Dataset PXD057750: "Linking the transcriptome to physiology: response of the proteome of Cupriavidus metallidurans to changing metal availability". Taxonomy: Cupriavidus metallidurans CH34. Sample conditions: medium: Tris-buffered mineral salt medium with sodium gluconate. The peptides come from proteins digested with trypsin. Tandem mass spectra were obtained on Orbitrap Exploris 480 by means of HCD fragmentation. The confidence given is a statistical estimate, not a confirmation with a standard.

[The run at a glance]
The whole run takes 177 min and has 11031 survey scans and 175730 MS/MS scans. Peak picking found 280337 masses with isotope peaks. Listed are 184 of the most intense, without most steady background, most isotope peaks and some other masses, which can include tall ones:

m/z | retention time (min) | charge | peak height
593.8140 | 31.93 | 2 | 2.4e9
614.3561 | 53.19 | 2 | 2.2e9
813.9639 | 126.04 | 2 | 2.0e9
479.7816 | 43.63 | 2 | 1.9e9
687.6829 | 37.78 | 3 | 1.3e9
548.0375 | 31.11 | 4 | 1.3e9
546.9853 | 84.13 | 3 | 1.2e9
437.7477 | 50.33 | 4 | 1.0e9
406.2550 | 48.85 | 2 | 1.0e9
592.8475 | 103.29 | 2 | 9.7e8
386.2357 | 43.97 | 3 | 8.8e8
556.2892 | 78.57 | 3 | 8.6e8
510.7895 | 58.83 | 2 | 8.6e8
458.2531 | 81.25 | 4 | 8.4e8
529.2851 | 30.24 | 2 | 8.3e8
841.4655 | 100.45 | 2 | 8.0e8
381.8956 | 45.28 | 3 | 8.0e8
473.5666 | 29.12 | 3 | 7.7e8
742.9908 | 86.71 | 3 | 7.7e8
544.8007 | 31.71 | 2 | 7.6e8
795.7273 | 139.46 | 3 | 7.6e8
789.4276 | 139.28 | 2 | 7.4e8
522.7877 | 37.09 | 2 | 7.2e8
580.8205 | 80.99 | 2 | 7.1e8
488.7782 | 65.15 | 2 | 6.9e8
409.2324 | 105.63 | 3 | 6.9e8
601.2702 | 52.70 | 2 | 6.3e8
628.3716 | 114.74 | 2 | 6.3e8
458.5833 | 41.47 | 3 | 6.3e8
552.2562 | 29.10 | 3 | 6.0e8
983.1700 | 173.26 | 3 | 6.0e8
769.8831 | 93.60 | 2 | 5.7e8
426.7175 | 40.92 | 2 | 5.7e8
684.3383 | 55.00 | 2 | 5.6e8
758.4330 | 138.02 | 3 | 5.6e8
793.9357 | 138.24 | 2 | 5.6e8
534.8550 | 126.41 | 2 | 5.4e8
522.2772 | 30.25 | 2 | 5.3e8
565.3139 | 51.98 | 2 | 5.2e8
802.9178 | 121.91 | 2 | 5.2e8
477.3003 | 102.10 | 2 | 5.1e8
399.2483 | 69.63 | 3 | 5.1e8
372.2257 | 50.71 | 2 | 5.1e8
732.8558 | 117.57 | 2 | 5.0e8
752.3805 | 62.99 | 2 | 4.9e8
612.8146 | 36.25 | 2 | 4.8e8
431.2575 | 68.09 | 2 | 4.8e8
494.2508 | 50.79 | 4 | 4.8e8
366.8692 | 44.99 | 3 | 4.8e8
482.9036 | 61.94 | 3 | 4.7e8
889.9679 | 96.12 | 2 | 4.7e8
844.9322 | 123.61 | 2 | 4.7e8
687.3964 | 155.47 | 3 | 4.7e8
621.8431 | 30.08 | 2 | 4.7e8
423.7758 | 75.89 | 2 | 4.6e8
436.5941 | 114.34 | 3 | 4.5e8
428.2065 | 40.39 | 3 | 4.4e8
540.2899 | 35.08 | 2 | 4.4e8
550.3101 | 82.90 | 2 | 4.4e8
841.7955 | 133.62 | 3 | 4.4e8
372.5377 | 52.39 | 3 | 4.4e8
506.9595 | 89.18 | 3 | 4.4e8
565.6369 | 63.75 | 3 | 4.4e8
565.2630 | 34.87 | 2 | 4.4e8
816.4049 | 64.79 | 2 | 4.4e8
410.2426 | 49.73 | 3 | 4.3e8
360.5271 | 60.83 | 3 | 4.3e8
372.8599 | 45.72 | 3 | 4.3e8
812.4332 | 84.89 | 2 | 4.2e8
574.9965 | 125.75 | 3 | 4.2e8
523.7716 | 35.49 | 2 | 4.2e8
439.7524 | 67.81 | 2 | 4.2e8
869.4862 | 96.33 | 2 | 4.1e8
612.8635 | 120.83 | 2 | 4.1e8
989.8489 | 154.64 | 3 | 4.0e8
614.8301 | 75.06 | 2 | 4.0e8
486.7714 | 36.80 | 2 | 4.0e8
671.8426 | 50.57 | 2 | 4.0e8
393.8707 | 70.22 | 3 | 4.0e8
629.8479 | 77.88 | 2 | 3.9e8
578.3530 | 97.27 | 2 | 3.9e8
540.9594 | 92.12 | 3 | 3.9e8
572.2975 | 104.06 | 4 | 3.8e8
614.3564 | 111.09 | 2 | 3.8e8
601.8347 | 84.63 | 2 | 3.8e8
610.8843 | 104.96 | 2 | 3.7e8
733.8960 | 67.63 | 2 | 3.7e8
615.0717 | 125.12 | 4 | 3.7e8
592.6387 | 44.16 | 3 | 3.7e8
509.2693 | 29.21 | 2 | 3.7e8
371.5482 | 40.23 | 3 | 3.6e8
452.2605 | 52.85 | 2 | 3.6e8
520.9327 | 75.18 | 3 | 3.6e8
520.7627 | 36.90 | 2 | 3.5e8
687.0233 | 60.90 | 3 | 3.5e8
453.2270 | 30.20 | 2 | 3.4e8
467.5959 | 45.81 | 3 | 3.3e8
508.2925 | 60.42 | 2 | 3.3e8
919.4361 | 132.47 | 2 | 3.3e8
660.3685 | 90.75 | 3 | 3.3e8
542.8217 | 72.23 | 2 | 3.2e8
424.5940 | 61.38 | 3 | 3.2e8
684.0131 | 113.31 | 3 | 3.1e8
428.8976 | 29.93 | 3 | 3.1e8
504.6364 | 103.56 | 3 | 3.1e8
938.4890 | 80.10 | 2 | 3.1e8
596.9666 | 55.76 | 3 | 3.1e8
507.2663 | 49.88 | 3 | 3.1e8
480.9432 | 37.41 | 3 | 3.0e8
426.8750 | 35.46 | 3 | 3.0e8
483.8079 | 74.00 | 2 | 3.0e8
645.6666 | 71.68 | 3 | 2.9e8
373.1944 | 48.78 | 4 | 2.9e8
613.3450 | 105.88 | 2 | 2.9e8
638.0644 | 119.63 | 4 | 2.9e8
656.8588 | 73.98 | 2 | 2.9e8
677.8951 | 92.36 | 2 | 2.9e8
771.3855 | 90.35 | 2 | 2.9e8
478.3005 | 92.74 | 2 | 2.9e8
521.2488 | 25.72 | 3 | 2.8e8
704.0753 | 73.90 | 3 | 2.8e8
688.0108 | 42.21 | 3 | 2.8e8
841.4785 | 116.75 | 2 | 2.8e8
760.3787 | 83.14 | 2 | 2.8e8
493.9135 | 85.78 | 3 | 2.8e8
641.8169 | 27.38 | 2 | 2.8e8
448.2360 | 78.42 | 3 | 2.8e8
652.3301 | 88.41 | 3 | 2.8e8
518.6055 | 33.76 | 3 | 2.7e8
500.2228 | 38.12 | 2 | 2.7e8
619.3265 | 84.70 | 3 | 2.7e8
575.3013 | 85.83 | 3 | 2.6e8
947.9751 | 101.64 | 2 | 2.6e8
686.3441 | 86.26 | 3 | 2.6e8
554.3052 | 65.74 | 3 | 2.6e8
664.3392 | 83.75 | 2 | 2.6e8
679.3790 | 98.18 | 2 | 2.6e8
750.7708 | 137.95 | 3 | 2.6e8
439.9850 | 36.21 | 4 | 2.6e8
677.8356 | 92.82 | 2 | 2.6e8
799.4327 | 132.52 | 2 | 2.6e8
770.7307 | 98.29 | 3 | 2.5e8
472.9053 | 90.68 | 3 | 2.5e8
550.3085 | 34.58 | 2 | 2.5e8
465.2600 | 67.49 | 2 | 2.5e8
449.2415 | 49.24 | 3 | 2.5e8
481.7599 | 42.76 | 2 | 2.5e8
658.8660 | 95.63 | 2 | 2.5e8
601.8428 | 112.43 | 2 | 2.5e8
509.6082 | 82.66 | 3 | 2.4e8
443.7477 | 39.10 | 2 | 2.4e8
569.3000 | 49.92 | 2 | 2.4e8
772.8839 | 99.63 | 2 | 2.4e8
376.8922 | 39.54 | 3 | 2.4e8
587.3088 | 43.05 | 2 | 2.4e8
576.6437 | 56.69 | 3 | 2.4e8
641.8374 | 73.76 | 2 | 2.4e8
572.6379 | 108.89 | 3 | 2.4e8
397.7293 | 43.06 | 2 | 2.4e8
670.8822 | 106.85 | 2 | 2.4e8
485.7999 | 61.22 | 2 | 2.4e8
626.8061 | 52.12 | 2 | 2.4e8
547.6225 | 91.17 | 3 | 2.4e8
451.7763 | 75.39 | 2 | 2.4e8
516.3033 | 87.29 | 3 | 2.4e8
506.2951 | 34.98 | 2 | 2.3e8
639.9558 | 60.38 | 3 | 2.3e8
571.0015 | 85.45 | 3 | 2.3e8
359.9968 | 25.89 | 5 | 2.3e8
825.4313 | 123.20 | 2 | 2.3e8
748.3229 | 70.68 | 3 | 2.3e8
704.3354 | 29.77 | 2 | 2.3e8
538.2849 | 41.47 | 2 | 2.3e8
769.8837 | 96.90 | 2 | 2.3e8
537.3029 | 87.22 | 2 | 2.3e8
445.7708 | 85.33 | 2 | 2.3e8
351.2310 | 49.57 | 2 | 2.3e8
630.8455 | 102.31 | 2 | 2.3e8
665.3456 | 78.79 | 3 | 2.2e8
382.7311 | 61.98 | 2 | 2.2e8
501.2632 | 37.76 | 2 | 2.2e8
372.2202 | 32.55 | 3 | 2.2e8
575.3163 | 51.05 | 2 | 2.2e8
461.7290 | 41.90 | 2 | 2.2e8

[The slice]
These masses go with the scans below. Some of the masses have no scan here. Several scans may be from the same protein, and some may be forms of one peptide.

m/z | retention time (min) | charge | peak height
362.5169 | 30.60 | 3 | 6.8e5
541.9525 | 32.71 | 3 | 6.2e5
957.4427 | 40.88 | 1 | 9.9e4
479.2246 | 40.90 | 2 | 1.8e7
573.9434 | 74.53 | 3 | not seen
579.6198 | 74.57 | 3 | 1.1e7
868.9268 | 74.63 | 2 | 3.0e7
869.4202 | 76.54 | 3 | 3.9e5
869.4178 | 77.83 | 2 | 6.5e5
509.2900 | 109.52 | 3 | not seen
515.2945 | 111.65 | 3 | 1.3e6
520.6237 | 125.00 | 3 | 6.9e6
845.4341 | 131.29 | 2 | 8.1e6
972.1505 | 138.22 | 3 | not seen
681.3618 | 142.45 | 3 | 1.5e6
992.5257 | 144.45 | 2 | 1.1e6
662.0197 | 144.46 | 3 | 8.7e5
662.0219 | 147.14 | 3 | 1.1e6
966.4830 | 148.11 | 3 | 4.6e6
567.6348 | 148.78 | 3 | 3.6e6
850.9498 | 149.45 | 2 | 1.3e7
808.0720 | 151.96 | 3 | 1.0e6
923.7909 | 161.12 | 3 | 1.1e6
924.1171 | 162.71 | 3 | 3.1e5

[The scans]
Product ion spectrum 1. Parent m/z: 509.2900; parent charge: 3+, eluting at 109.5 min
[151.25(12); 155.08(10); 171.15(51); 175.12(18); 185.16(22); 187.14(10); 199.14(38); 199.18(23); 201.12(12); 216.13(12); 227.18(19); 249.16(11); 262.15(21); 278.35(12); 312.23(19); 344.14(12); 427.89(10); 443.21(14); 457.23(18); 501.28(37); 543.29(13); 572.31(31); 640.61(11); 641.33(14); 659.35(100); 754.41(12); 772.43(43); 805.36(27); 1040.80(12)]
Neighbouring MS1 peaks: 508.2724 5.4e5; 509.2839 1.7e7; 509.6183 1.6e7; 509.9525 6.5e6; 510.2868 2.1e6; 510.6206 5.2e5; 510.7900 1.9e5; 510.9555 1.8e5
Peak labels:
171.15  a2+
175.12  y1+
199.14  b2+
199.18  internal II-CO
201.12  internal IS
227.18  internal II
312.23  b3+
344.14  internal IDD
443.21  internal IDDV
457.23  internal IIDD
501.28  y5+
572.31  y6+
659.35  y7+
772.43  y8+
Best candidate: VVIIDDVISAGT[-18.0106]SVR (uncertain); else VVIIDDVISAGTS[-18.0106]VR (outside chance)
The site of the modification is ambiguous.
Protein: Orotate phosphoribosyltransferase (pyrE, Q1LS40)

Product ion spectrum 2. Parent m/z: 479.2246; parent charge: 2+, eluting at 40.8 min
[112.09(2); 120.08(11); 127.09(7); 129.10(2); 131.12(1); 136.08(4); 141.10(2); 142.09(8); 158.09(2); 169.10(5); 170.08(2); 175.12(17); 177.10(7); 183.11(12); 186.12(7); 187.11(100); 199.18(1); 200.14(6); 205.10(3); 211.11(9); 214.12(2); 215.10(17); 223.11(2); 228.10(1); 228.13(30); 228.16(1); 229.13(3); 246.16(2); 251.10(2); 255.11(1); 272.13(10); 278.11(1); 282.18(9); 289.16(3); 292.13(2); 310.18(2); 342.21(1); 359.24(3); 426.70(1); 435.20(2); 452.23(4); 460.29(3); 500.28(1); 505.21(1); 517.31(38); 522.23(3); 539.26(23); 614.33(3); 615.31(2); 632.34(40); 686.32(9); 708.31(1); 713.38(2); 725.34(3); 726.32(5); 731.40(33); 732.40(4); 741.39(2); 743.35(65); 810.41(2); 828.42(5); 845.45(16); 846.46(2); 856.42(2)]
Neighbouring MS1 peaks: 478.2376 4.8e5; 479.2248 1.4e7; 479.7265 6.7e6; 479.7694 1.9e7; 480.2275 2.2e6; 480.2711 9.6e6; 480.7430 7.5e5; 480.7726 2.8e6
Peak labels:
112.09  immonium R-NH3
120.08  immonium F
136.08  immonium Y
158.09  y1-NH3+
175.12  y1+
177.10  internal GF-CO
187.11  a2+
205.10  internal GF
215.10  b2+
223.11  internal SY-CO
251.10  internal SY
272.13  b3+
278.11  internal YN
289.16  y2+
292.13  internal GFS
435.20  y3-NH3+
452.23  y3+
522.23  y4-NH3+
539.26  y4+
686.32  y5+
725.34  y6-H2O+
726.32  y6-NH3+
743.35  y6+
Best candidate: DVGFSYNR (secure)
Protein: Orotate phosphoribosyltransferase (pyrE, Q1LS40)
Probably co-isolated: LNVDGTIAR, charge 2, m/z 479.77; its peaks: b2+ 228.13, y2+ 246.16, y3+ 359.24, y5+ 517.31, y6+ 632.34, b7+ 713.38, y7+ 731.40, y8+ 845.45

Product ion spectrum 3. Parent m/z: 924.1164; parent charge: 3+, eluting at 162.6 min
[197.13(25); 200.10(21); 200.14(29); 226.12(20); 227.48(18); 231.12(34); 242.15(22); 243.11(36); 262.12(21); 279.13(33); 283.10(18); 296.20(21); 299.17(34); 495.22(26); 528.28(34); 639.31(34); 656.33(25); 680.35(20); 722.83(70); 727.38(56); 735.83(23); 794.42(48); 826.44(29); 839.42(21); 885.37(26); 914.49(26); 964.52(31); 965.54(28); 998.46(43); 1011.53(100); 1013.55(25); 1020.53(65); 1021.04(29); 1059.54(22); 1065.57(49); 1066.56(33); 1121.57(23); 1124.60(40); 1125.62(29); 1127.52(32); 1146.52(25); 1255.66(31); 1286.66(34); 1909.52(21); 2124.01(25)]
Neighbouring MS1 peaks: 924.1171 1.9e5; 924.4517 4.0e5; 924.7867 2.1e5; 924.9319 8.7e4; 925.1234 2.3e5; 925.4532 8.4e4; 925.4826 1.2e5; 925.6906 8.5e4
Peak labels:
200.14  y2-H2O+
242.15  internal AGL
495.22  b4+
528.28  y4+
639.31  y5-NH3+
656.33  y5+
727.38  y6+
826.44  y7+
885.37  b8+
998.46  b9+
1011.53  y9+
1124.60  y10+
1127.52  b10-H2O+
1255.66  y11+
Best candidate: SPYFFN[+0.9840]AGLFNQGAMLGQVAQFYAK (probable)
Protein: Orotate phosphoribosyltransferase (pyrE, Q1LS40)

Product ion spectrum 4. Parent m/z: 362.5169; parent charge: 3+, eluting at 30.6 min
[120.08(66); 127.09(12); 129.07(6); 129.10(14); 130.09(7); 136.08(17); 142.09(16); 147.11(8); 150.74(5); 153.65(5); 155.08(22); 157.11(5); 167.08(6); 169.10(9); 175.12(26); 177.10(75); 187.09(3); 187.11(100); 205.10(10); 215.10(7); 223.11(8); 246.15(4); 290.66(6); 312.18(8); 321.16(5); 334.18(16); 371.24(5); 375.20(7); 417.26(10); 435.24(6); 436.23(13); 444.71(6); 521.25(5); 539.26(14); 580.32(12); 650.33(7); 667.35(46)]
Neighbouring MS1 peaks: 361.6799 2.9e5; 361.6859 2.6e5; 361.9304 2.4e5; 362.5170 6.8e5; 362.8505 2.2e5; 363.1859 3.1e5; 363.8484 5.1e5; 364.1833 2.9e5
Against scan 2, this peptide measures about 128.09 Da heavier. Recurring here: scan 2's b2+. Shifted by that mass: that scan's y2+ to 417.26 (y3+ here), y3+ to 580.32 (y4+ here), y4+ to 667.35 (y5+ here).
Peak labels:
120.08  immonium F
129.10  y1-H2O+
130.09  y1-NH3+
136.08  immonium Y
147.11  y1+
177.10  internal GF-CO
187.11  a2+
205.10  internal GF
215.10  b2+
290.66  y4++
334.18  y5++
417.26  y3+
436.23  y7++
521.25  internal SYNR
580.32  y4+
650.33  y5-NH3+
667.35  y5+
Best candidate: DVGFSYNRK (secure)
Protein: Orotate phosphoribosyltransferase (pyrE, Q1LS40)

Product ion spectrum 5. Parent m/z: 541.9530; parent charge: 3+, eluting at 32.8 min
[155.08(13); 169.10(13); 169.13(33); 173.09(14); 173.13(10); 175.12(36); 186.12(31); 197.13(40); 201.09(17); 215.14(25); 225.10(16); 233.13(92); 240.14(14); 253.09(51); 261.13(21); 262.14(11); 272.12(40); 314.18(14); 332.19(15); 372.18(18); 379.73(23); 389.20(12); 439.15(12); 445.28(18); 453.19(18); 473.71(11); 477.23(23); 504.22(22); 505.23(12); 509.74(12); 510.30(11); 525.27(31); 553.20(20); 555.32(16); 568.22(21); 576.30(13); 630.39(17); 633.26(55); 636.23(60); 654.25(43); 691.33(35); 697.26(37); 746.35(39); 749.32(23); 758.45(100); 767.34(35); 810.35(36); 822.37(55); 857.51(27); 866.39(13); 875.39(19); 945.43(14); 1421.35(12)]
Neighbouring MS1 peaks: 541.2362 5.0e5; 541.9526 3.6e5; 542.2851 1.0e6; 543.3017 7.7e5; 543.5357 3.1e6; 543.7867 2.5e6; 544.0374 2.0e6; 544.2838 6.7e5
Peak labels:
186.12  y2-H2O+
225.10  a2+
253.09  b2+
314.18  y3-H2O+
332.19  y3+
379.73  y7++
439.15  b4+
445.28  y4+
553.20  b6+
630.39  y5+
636.23  b7-H2O+
654.25  b7+
749.32  b8-H2O+
758.45  y7+
767.34  b8+
857.51  y8+
866.39  b9+
Best candidate: DHGEGGTLVGAK[+57.0215]LQGK (probable)
Protein: Orotate phosphoribosyltransferase (pyrE, Q1LS40)

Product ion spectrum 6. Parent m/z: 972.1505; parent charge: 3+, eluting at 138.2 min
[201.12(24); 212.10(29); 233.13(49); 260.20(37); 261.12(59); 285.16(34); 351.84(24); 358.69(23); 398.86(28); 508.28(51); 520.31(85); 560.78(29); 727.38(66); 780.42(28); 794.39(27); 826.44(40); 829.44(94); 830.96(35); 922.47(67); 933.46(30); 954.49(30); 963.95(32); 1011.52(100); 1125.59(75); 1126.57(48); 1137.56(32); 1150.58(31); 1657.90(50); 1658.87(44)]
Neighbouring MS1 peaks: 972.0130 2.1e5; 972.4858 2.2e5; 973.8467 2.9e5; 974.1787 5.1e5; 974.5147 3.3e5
Peak labels:
201.12  y2-NH3+
285.16  internal GQV
727.38  y6+
826.44  y7+
954.49  y8+
1011.52  y9+
1125.59  b10+
1137.56  y21-NH3++
Best candidate: KSPYFFNAGLFNQGAM[+15.9949]LGQVAQFYAK at M+1 (uncertain)
Protein: Orotate phosphoribosyltransferase (pyrE, Q1LS40), if the peptide is right

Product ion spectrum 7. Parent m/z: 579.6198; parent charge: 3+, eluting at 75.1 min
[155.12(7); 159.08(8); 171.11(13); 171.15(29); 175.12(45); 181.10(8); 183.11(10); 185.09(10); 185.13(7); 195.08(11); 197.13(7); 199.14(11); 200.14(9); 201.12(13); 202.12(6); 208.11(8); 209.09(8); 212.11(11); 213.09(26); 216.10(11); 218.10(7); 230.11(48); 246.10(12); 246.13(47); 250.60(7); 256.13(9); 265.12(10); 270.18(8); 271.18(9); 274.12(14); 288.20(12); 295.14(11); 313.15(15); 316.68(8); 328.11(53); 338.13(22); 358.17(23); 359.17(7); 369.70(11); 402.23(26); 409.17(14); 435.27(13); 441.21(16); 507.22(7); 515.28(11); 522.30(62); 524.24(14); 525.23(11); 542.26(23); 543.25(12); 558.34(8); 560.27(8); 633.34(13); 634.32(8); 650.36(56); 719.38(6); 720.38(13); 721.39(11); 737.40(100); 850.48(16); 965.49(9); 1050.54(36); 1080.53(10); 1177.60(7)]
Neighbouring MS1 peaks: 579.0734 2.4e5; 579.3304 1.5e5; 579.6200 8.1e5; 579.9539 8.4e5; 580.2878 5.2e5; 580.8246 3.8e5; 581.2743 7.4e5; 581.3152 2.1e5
Peak labels:
175.12  y1+
183.11  internal LS-H2O
201.12  internal LS
202.12  a2+
212.11  b2-H2O+
213.09  b2-NH3+
216.10  internal SQ
230.11  b2+
271.18  y2-NH3+
288.20  y2+
316.68  y5-H2O++
328.11  internal PDD
358.17  b3+
435.27  y3+
441.21  b4-H2O+
522.30  y4+
542.26  b5-H2O+
560.27  b5+
633.34  y5-NH3+
650.36  y5+
720.38  y6-NH3+
737.40  y6+
850.48  y7+
1080.53  y9+
1177.60  y10+
Best candidate: TQQTTPDDLSQSFIR (secure)
Protein: Orotate phosphoribosyltransferase (pyrE, Q1LS40)

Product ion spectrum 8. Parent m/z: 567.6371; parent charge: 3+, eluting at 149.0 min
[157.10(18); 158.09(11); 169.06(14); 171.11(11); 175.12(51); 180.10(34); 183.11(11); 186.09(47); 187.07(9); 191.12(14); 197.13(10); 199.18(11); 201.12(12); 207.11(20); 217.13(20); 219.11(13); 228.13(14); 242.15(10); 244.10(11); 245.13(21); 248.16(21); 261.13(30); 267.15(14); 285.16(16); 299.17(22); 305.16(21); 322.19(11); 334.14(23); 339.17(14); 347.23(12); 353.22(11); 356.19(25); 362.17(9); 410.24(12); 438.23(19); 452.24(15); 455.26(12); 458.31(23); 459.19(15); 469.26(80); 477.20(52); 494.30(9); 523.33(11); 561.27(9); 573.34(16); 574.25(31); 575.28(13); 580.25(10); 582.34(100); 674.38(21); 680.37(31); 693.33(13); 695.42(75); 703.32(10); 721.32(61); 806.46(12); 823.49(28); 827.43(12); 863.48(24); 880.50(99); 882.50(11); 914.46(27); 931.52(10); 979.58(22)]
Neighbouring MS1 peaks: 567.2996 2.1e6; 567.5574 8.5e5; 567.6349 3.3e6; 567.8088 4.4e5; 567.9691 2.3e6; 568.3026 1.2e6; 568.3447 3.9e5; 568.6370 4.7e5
Peak labels:
157.10  internal VG
158.09  y1-NH3+
175.12  y1+
186.09  internal GQ
197.13  b2-CH4SO+
217.13  internal PF-CO
242.15  internal QL
245.13  internal PF
261.13  b2+
285.16  internal VGQ
299.17  internal GQL
305.16  y2-NH3+
322.19  y2+
362.17  b3+
459.19  b4-H2O+
469.26  y3+
477.20  b4+
574.25  b5+
582.34  y4+
693.33  a6+
695.42  y5+
703.32  b6-H2O+
721.32  b6+
806.46  y6-NH3+
823.49  y6+
863.48  y7-NH3+
880.50  y7+
979.58  y8+
Best candidate: IM[+15.9949]TDPFVGQLIFFR at M+1 (probable)
Protein: Elongation factor G 1 (fusA1, Q1LI29) (or a close relative)

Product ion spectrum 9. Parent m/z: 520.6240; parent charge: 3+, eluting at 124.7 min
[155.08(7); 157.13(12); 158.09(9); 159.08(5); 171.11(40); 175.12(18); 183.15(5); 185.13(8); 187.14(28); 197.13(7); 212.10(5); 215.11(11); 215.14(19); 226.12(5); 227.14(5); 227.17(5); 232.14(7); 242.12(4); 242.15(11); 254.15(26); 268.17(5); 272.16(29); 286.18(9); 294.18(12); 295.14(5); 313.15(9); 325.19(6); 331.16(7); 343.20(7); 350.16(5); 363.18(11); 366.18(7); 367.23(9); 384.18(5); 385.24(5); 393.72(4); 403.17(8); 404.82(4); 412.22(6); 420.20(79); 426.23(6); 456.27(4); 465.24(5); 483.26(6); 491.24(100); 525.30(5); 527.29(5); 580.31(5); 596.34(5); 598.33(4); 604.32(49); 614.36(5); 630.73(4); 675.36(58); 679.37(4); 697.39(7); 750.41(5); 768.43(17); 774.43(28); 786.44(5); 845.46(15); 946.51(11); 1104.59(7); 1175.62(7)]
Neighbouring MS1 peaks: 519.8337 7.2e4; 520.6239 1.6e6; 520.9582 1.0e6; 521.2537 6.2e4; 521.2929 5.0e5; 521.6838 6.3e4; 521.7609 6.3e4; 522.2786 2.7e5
Peak labels:
157.13  internal LA-CO
158.09  y1-NH3+
159.08  internal AS
171.11  b2+
175.12  y1+
185.13  internal LA
187.14  internal IT-CO
197.13  internal IT-H2O
215.11  y2-NH3+
215.14  internal IT
232.14  y2+
242.15  internal AVA
254.15  b3-H2O+
268.17  internal TLA-H2O
272.16  b3+
286.18  internal TLA
343.20  internal LASA
363.18  y3+
367.23  b4-H2O+
385.24  b4+
403.17  y4-NH3+
420.20  y4+
465.24  y10-NH3++
491.24  y5+
596.34  b7-H2O+
604.32  y6+
614.36  b7+
675.36  y7+
697.39  b8-H2O+
768.43  b9-H2O+
774.43  y8+
786.44  b9+
845.46  y9+
946.51  y10+
1104.59  y12+
1175.62  y13+
Best candidate: GITLASATAVALAGMGR (secure)
Protein: Orotate phosphoribosyltransferase (pyrE, Q1LS40)

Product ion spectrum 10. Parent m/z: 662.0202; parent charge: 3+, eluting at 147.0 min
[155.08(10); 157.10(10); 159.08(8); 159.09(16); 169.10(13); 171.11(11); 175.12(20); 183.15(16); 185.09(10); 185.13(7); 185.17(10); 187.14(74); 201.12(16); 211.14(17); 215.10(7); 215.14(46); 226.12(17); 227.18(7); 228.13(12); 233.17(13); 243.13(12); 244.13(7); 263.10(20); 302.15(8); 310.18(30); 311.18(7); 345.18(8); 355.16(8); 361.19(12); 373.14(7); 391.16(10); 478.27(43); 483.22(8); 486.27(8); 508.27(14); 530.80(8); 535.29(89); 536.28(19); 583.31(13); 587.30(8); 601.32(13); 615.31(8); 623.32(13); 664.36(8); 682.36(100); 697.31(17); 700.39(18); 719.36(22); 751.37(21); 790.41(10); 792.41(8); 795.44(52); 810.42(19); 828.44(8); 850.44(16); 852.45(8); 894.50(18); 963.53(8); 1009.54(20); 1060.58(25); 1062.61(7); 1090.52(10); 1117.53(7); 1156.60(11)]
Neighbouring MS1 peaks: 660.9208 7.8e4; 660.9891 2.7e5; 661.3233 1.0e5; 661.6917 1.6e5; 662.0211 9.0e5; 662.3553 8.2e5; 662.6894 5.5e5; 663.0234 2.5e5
Peak labels:
155.08  internal GP
157.10  internal GV
169.10  internal PA
187.14  a2+
215.10  internal DV
215.14  b2+
226.12  internal GPA
227.18  internal LL
228.13  internal VQ
243.13  internal LE
244.13  internal SGV
263.10  internal FD
310.18  y2+
391.16  internal QFD
478.27  y4+
535.29  y5+
583.31  b6-H2O+
601.32  b6+
682.36  y6+
700.39  b7+
795.44  y7+
810.42  b8-H2O+
828.44  b8+
894.50  y8+
1009.54  y9+
1156.60  y10+
Best candidate: TLLESGVQFDVLFGPAYK (secure)
Protein: Orotate phosphoribosyltransferase (pyrE, Q1LS40)

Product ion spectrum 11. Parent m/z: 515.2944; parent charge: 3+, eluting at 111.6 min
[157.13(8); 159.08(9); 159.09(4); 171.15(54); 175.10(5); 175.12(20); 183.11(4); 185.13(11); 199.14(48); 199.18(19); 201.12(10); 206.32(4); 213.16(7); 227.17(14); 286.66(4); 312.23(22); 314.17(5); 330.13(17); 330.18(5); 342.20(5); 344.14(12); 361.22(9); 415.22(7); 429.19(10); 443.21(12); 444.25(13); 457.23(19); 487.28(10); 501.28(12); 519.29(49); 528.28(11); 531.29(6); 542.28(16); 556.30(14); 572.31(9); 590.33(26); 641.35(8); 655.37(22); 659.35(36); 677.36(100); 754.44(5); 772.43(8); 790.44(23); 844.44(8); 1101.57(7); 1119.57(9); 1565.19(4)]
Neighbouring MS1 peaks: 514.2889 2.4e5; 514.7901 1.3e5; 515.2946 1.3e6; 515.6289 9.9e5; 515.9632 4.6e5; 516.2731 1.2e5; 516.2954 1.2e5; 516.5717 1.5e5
Peak labels:
159.08  internal SA
171.15  a2+
175.12  y1+
183.11  internal IS-H2O
199.14  b2+
199.18  internal II-CO
201.12  internal IS
213.16  internal VI
227.17  internal II
286.66  y6-H2O++
312.23  b3+
330.13  internal DDV
330.18  y7-H2O++
342.20  internal IID
344.14  internal IDD
361.22  y3+
415.22  internal DVIS
443.21  internal IDDV
444.25  y4-H2O+
457.23  internal IIDD
501.28  y5-H2O+
519.29  y5+
572.31  y6-H2O+
590.33  y6+
655.37  b6+
659.35  y7-H2O+
677.36  y7+
754.44  b7+
772.43  y8-H2O+
790.44  y8+
1119.57  y11+
Best candidate: VVIIDDVISAGTSVR (secure)
Protein: Orotate phosphoribosyltransferase (pyrE, Q1LS40)

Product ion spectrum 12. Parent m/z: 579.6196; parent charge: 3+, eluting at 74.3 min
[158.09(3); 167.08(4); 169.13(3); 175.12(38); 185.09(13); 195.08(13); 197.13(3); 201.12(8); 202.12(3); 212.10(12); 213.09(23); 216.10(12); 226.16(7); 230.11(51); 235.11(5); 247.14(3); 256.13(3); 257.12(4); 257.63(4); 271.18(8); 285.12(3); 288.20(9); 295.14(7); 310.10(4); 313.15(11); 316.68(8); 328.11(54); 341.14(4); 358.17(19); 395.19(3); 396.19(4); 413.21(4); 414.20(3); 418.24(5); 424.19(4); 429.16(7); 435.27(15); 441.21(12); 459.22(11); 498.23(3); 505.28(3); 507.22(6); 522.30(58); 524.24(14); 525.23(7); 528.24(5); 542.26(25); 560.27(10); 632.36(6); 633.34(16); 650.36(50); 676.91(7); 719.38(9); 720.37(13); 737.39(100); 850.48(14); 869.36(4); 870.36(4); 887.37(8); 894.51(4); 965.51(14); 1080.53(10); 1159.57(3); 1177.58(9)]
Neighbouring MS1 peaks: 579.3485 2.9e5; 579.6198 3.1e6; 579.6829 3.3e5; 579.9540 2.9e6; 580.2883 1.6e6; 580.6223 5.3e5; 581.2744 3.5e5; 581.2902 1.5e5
The same precursor as scan 7. Recurring here: that scan's y2+, y3+, y4+, y5+, y6+, y7+, y9+ and y10+.
Peak labels:
158.09  y1-NH3+
175.12  y1+
201.12  internal LS
202.12  a2+
212.10  b2-H2O+
213.09  b2-NH3+
216.10  internal SQ
230.11  b2+
235.11  internal SF
257.12  internal QQ
271.18  y2-NH3+
288.20  y2+
316.68  y5-H2O++
328.11  internal PDD
341.14  b3-NH3+
358.17  b3+
418.24  y3-NH3+
429.16  internal TPDD
435.27  y3+
441.21  b4-H2O+
459.22  b4+
505.28  y4-NH3+
522.30  y4+
542.26  b5-H2O+
560.27  b5+
632.36  y5-H2O+
633.34  y5-NH3+
650.36  y5+
719.38  y6-H2O+
720.37  y6-NH3+
737.39  y6+
850.48  y7+
869.36  b8-H2O+
870.36  b8-H2O+ iso1
887.37  b8+
965.51  y8+
1080.53  y9+
1159.57  y10-H2O+
1177.58  y10+
Best candidate: TQQTTPDDLSQSFIR (secure)
Protein: Orotate phosphoribosyltransferase (pyrE, Q1LS40)

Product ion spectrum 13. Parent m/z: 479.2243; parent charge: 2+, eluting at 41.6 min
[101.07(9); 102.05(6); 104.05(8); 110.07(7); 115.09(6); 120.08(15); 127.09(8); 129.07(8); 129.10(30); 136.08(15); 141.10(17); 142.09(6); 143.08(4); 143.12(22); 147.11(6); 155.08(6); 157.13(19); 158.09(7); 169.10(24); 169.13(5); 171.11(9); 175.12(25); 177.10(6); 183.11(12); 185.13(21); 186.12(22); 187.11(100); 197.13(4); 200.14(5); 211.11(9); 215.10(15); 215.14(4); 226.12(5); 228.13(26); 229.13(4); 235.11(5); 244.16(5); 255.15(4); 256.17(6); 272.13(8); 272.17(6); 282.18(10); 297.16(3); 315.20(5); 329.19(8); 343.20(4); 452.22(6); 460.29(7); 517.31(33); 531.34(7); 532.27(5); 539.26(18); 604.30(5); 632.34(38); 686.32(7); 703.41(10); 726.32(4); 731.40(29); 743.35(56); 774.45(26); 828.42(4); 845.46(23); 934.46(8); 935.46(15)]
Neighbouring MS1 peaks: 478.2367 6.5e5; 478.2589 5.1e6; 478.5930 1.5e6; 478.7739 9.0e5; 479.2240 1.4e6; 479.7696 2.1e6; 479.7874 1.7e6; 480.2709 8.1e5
Same precursor as scan 2. Shared peaks include that scan's b2+, y1+, y3+, y4+, y5+ and y6+.
Peak labels:
120.08  immonium F
136.08  immonium Y
158.09  y1-NH3+
175.12  y1+
187.11  a2+
215.10  b2+
452.22  y3+
539.26  y4+
686.32  y5+
726.32  y6-NH3+
743.35  y6+
Best candidate: DVGFSYNR (secure)
Protein: Orotate phosphoribosyltransferase (pyrE, Q1LS40)
Probably co-isolated: LNVDGTIAR, charge 2, m/z 479.77; its peaks: b2+ 228.13, y4+ 460.29, y5+ 517.31, y6+ 632.34, y7+ 731.40

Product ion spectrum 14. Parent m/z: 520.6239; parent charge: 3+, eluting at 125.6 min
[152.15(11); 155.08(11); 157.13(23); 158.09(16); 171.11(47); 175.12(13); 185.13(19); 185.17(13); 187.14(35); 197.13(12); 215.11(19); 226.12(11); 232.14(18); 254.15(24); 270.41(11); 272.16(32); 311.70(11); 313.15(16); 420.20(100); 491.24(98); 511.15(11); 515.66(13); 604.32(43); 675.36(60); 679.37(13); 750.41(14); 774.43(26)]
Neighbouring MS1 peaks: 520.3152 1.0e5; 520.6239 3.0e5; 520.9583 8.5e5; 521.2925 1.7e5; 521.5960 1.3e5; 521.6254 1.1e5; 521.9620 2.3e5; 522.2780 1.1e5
The same precursor as scan 9. Shared peaks include scan 9's b3+, y1+, y2+, y4+, y5+, y6+, y7+ and y8+.
Peak labels:
157.13  internal LA-CO
158.09  y1-NH3+
171.11  b2+
175.12  y1+
185.13  internal LA
215.11  y2-NH3+
232.14  y2+
254.15  b3-H2O+
272.16  b3+
420.20  y4+
491.24  y5+
604.32  y6+
675.36  y7+
774.43  y8+
Best candidate: GITLASATAVALAGMGR (secure)
Protein: Orotate phosphoribosyltransferase (pyrE, Q1LS40)

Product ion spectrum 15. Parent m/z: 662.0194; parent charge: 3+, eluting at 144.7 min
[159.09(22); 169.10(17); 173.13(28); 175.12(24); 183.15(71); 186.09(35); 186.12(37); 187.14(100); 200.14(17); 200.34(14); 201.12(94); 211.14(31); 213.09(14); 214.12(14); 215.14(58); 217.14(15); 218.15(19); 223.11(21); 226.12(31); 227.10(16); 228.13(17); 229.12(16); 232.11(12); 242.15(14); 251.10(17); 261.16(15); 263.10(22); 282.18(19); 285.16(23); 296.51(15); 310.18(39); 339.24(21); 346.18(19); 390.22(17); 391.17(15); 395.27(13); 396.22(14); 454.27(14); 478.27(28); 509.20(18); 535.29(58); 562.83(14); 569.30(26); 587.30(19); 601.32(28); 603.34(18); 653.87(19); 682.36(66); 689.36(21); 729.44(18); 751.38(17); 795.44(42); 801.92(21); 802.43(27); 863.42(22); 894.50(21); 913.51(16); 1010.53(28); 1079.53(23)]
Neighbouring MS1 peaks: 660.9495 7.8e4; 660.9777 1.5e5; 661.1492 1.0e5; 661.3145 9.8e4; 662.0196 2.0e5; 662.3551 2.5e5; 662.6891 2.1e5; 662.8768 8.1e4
Same precursor as scan 10, but 2 min earlier. Recurring here: scan 10's b2+, b6+, y2+, y4+, y5+, y6+, y7+ and y8+.
Peak labels:
187.14  a2+
215.14  b2+
226.12  internal GPA
285.16  internal GVQ
310.18  y2+
478.27  y4+
535.29  y5+
601.32  b6+
682.36  y6+
795.44  y7+
894.50  y8+
Best candidate: TLLESGVQFDVLFGPAYK (probable)
Protein: Orotate phosphoribosyltransferase (pyrE, Q1LS40)

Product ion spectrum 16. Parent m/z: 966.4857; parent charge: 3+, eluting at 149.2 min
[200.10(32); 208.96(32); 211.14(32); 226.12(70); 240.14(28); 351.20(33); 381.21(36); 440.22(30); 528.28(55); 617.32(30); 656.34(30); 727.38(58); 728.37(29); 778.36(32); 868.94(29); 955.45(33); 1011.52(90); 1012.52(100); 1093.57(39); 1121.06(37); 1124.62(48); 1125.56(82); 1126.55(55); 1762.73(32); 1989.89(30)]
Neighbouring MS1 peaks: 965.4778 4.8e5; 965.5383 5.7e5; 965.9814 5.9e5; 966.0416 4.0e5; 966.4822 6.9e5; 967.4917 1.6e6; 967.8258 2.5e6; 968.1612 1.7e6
Against scan 3, the neutral mass is about 127.11 Da heavier. Recurring here: that scan's y4+, y5+, y6+, y9+ and y10+. Shifted by that mass: that scan's b9+ to 1125.56 (b10+ here).
Peak labels:
381.21  y3+
528.28  y4+
656.34  y5+
727.38  y6+
955.45  b8+
1011.52  y9+
1012.52  y9+ iso1
1124.62  y10+
1125.56  b10+
Best candidate: KSPYFFNAGLFNQGAMLGQVAQFYAK (probable)
Protein: Orotate phosphoribosyltransferase (pyrE, Q1LS40)

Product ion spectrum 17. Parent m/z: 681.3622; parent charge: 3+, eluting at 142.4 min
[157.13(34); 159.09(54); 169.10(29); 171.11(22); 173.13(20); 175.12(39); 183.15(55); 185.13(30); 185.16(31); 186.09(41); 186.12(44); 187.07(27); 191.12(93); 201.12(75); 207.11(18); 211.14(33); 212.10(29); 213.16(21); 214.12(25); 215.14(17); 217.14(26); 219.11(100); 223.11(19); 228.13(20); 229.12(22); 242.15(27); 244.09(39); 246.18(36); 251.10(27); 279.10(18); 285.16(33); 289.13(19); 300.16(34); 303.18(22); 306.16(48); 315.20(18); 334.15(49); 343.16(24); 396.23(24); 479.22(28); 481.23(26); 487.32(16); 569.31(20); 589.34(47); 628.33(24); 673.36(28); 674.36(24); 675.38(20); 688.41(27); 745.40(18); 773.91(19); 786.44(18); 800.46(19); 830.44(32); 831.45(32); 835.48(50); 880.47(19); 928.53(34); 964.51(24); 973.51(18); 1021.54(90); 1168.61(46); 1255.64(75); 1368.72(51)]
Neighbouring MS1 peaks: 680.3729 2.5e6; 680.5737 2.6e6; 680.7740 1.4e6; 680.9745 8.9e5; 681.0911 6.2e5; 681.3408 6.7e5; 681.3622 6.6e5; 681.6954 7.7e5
Peak labels:
175.12  y1+
191.12  a2+
219.11  b2+
228.13  internal AGV
244.09  internal DAG
300.16  internal ALD
303.18  y3+
343.16  internal DAGV
589.34  y5+
628.33  y11++
674.36  b7+
688.41  y6+
835.48  y7+
964.51  y8+
1021.54  b10+
1168.61  y10+
1255.64  y11+
1368.72  y12+
Best candidate: FALDAGVLSFGEFVTK[+57.0215]AGR (favoured)
Protein: Orotate phosphoribosyltransferase (pyrE, Q1LS40), if the peptide is right

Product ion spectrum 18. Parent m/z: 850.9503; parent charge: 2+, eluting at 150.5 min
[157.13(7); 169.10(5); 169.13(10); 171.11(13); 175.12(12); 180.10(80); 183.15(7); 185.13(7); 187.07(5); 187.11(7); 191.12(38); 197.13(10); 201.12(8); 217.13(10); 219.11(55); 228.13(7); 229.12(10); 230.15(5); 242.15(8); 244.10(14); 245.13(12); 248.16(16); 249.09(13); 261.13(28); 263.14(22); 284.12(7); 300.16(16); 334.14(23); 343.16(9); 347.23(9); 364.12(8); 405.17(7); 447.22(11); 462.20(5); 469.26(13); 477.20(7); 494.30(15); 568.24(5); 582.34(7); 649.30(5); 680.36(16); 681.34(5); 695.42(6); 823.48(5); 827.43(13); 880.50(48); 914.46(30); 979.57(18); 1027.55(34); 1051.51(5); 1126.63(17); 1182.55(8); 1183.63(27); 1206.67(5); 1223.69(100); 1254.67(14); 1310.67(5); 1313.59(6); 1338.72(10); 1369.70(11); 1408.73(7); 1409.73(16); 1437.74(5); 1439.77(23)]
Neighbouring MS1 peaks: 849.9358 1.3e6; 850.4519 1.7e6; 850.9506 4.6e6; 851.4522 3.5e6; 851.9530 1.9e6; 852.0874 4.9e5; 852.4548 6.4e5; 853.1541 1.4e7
Peak labels:
191.12  a2+
219.11  b2+
228.13  internal AGV
230.15  y2-H2O+
248.16  y2+
300.16  internal ALD
334.14  internal FGE
343.16  internal DAGV
347.23  y3+
447.22  b4+
494.30  y4+
680.36  y6+
827.43  y7+
914.46  y8+
1027.55  y9+
1183.63  y11+
1254.67  y12+
1369.70  y13+
Best candidate: FALDAGVLSFGEFVTK (secure)
Protein: Orotate phosphoribosyltransferase (pyrE, Q1LS40)

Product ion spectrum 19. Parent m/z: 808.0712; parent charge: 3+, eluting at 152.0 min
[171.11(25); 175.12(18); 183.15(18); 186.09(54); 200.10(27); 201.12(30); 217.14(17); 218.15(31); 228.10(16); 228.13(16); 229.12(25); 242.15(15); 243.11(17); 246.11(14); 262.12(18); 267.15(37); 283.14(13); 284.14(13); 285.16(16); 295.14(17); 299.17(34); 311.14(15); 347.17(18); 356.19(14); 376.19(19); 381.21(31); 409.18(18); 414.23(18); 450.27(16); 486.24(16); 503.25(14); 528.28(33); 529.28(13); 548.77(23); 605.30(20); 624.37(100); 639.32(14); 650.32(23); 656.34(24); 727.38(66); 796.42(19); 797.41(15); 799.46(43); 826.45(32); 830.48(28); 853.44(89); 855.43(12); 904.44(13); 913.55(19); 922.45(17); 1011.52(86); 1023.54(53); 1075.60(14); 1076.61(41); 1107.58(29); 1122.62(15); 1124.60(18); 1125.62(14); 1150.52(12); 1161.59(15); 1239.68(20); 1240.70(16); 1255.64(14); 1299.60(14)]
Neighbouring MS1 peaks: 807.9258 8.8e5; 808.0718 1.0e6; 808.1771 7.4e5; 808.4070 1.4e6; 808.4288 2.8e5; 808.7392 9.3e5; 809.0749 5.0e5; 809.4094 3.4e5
Compared with scan 16, this peptide measures about 475.24 Da lighter. Recurring here: scan 16's y3+, y4+, y5+, y6+, y9+ and y10+. Shifted by that mass: that scan's b10+ to 650.32 (b6+ here).
Peak labels:
201.12  y2-NH3+
218.15  y2+
242.15  internal AGL
243.11  internal NAG
267.15  a2+
285.16  internal GQV
295.14  b2+
299.17  internal LGQ
347.17  internal AQF
356.19  internal NAGL
381.21  y3+
409.18  b3+
528.28  y4+
639.32  y5-NH3+
650.32  b6+
656.34  y5+
727.38  y6+
826.45  y7+
1011.52  y9+
1107.58  y10-NH3+
1124.60  y10+
1150.52  b11-NH3+
1255.64  y11+
Best candidate: FFNAGLFNQGAMLGQVAQFYAK (secure)
Protein: Orotate phosphoribosyltransferase (pyrE, Q1LS40)

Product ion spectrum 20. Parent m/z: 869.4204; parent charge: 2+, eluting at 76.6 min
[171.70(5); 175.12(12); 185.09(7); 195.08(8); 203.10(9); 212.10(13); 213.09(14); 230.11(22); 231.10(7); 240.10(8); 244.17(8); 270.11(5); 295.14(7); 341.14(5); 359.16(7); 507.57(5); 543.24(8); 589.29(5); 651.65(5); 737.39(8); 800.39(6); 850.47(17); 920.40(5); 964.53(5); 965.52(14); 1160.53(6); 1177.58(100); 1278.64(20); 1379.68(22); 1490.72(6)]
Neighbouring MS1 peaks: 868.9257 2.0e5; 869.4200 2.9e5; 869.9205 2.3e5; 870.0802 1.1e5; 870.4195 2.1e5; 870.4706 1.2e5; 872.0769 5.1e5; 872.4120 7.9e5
Compared with scan 7, this peptide measures about 0.99 Da heavier. The peaks in common include that scan's b2+, y1+, y6+, y7+ and y10+. Shifted by that mass: that scan's b3+ to 359.16.
Peak labels:
175.12  y1+
185.09  internal TT-H2O
203.10  internal TT
212.10  b2-H2O+
213.09  b2-NH3+
230.11  b2+
231.10  internal Q[+0.9840]T
341.14  b3-H2O+
359.16  b3+
543.24  b5-H2O+
589.29  y10++
737.39  y6+
850.47  y7+
965.52  y8+
1177.58  y10+
1278.64  y11+
1379.68  y12+
1490.72  y13-H2O+
Best candidate: TQQ[+0.9840]TTPDDLSQSFIR (probable)
Protein: Orotate phosphoribosyltransferase (pyrE, Q1LS40)

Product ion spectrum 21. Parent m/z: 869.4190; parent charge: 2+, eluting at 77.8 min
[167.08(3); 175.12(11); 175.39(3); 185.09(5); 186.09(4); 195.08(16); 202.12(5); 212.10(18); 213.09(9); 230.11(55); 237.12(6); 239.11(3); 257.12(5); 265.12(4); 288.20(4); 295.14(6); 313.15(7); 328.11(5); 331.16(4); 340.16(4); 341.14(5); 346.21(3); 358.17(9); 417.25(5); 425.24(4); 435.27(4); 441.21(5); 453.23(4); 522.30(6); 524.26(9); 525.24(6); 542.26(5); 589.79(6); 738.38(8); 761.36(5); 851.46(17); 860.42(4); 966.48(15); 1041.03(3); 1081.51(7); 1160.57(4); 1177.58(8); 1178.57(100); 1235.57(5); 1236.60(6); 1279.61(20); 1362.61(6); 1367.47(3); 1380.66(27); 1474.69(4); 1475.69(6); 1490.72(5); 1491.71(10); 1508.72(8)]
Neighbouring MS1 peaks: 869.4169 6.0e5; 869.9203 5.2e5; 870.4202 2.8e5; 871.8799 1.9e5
Relative to scan 7, the neutral mass is about 0.99 Da heavier. Shared peaks include scan 7's b2+, b3+, y1+, y2+, y3+ and y4+. Shifted by that mass: scan 7's y6+ to 738.38, y7+ to 851.46, y9+ to 1081.51, y10+ to 1178.57.
Peak labels:
175.12  y1+
202.12  a2+
212.10  b2-H2O+
213.09  b2-NH3+
230.11  b2+
257.12  internal QQ
288.20  y2+
313.15  internal QTT-H2O
328.11  internal PDD
331.16  internal QTT
340.16  b3-H2O+
341.14  b3-NH3+
358.17  b3+
435.27  y3+
441.21  b4-H2O+
522.30  y4+
589.79  y10++
738.38  y6+
851.46  y7+
860.42  precursor-H2O++
966.48  y8+
1081.51  y9+
1178.57  y10+
1279.61  y11+
1380.66  y12+
1490.72  y13-H2O+
1491.71  y13-NH3+
1508.72  y13+
Best candidate: TQQTTPDDLSQ[+0.9840]SFIR (probable)
Protein: Orotate phosphoribosyltransferase (pyrE, Q1LS40)

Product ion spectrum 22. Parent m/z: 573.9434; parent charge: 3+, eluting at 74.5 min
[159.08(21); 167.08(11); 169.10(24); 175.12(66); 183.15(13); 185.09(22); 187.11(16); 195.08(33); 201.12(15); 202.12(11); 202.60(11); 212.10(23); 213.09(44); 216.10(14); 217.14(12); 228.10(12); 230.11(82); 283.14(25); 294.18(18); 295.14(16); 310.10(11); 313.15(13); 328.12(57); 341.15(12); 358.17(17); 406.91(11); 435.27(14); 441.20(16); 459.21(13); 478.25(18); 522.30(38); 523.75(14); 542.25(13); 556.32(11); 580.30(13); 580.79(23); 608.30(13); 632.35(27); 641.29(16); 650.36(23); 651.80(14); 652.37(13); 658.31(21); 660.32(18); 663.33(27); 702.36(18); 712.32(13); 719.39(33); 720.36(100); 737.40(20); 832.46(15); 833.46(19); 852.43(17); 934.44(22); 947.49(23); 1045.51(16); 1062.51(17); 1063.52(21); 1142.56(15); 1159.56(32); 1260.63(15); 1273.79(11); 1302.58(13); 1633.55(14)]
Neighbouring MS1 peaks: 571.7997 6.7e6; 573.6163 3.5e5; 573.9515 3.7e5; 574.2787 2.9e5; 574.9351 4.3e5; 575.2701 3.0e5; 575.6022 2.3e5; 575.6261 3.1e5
Peak labels: no assignments
Best candidate: unassigned

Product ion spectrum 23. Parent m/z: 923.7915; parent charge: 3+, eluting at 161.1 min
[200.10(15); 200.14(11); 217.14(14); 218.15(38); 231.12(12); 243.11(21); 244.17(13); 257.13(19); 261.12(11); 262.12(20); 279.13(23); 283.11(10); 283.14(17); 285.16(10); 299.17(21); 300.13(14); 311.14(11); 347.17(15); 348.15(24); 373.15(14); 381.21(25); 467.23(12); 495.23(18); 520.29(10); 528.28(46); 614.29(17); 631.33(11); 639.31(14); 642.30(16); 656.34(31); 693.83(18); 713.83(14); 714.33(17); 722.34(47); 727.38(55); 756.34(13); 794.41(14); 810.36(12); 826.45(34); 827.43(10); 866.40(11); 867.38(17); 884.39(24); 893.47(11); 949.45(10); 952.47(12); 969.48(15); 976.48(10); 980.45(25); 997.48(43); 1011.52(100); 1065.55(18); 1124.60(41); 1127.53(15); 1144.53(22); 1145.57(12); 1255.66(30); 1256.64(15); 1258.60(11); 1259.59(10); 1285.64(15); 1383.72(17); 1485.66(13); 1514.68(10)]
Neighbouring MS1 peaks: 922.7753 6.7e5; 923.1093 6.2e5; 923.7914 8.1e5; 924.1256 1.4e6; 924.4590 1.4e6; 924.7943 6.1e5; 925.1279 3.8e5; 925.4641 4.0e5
Compared with scan 3, the neutral mass is about 0.97 Da lighter. Shared peaks include that scan's b4+, y4+, y5+, y6+, y7+, y9+, y10+ and y11+. Shifted by that mass: that scan's b8+ to 884.39, b9+ to 997.48.
Peak labels:
200.10  internal AQ
200.14  y2-H2O+
218.15  y2+
243.11  internal NQ
257.13  internal QGA
261.12  internal PY
262.12  internal FN
283.14  internal YF-CO
285.16  internal GQV
299.17  internal LGQ
300.13  internal NQG
311.14  internal YF
347.17  internal AQF
348.15  b3+
381.21  y3+
467.23  a4+
495.23  b4+
528.28  y4+
614.29  a5+
639.31  y5-NH3+
642.30  b5+
656.34  y5+
727.38  y6+
756.34  b6+
810.36  b7-NH3+
826.45  y7+
866.40  b8-H2O+
867.38  b8-NH3+
884.39  b8+
969.48  a9+
980.45  b9-NH3+
997.48  b9+
1011.52  y9+
1124.60  y10+
1127.53  b10-NH3+
1144.53  b10+
1255.66  y11+
1258.60  b11+
1383.72  y13+
1514.68  b14+
Best candidate: SPYFFNAGLFNQGAMLGQVAQFYAK (secure)
Protein: Orotate phosphoribosyltransferase (pyrE, Q1LS40)

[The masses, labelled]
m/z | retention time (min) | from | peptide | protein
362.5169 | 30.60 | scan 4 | DVGFSYNRK | pyrE
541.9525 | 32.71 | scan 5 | DHGEGGTLVGAK[+57.0215]LQGK | pyrE
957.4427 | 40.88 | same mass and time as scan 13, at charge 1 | DVGFSYNR | pyrE
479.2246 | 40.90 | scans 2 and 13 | DVGFSYNR | pyrE
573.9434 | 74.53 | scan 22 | unknown | -
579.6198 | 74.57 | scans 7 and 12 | TQQTTPDDLSQSFIR | pyrE
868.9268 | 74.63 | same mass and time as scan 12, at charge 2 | TQQTTPDDLSQSFIR | pyrE
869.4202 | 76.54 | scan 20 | TQQ[+0.9840]TTPDDLSQSFIR | pyrE
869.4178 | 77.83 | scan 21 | TQQTTPDDLSQ[+0.9840]SFIR | pyrE
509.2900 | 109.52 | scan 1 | VVIIDDVISAGT[-18.0106]SVR (site uncertain) | pyrE
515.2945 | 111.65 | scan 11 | VVIIDDVISAGTSVR | pyrE
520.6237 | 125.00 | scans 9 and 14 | GITLASATAVALAGMGR | pyrE
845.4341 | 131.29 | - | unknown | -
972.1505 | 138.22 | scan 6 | KSPYFFNAGLFNQGAM[+15.9949]LGQVAQFYAK at M+1 (uncertain) | pyrE, if the peptide is right
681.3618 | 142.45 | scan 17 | FALDAGVLSFGEFVTK[+57.0215]AGR (uncertain) | pyrE, if the peptide is right
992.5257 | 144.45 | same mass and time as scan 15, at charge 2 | TLLESGVQFDVLFGPAYK | pyrE
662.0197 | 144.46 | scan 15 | TLLESGVQFDVLFGPAYK | pyrE
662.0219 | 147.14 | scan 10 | TLLESGVQFDVLFGPAYK | pyrE
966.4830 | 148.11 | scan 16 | KSPYFFNAGLFNQGAMLGQVAQFYAK | pyrE
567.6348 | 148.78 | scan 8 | IM[+15.9949]TDPFVGQLIFFR at M+1 | fusA1 (or a close relative)
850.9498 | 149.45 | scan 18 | FALDAGVLSFGEFVTK | pyrE
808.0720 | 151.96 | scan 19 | FFNAGLFNQGAMLGQVAQFYAK | pyrE
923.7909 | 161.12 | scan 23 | SPYFFNAGLFNQGAMLGQVAQFYAK | pyrE
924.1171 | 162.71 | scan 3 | SPYFFN[+0.9840]AGLFNQGAMLGQVAQFYAK | pyrE

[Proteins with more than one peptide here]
- Scans 1, 2, 3, 4, 5, 7, 9, 10, 11, 12, 13, 14, 15, 16, 18, 19, 20, 21 and 23: 11 peptides of Orotate phosphoribosyltransferase (pyrE, Q1LS40). These scans cover residues 2-32, 36-105 and 109-139 of its 225 residues. Scans 6 and 17 may belong here too.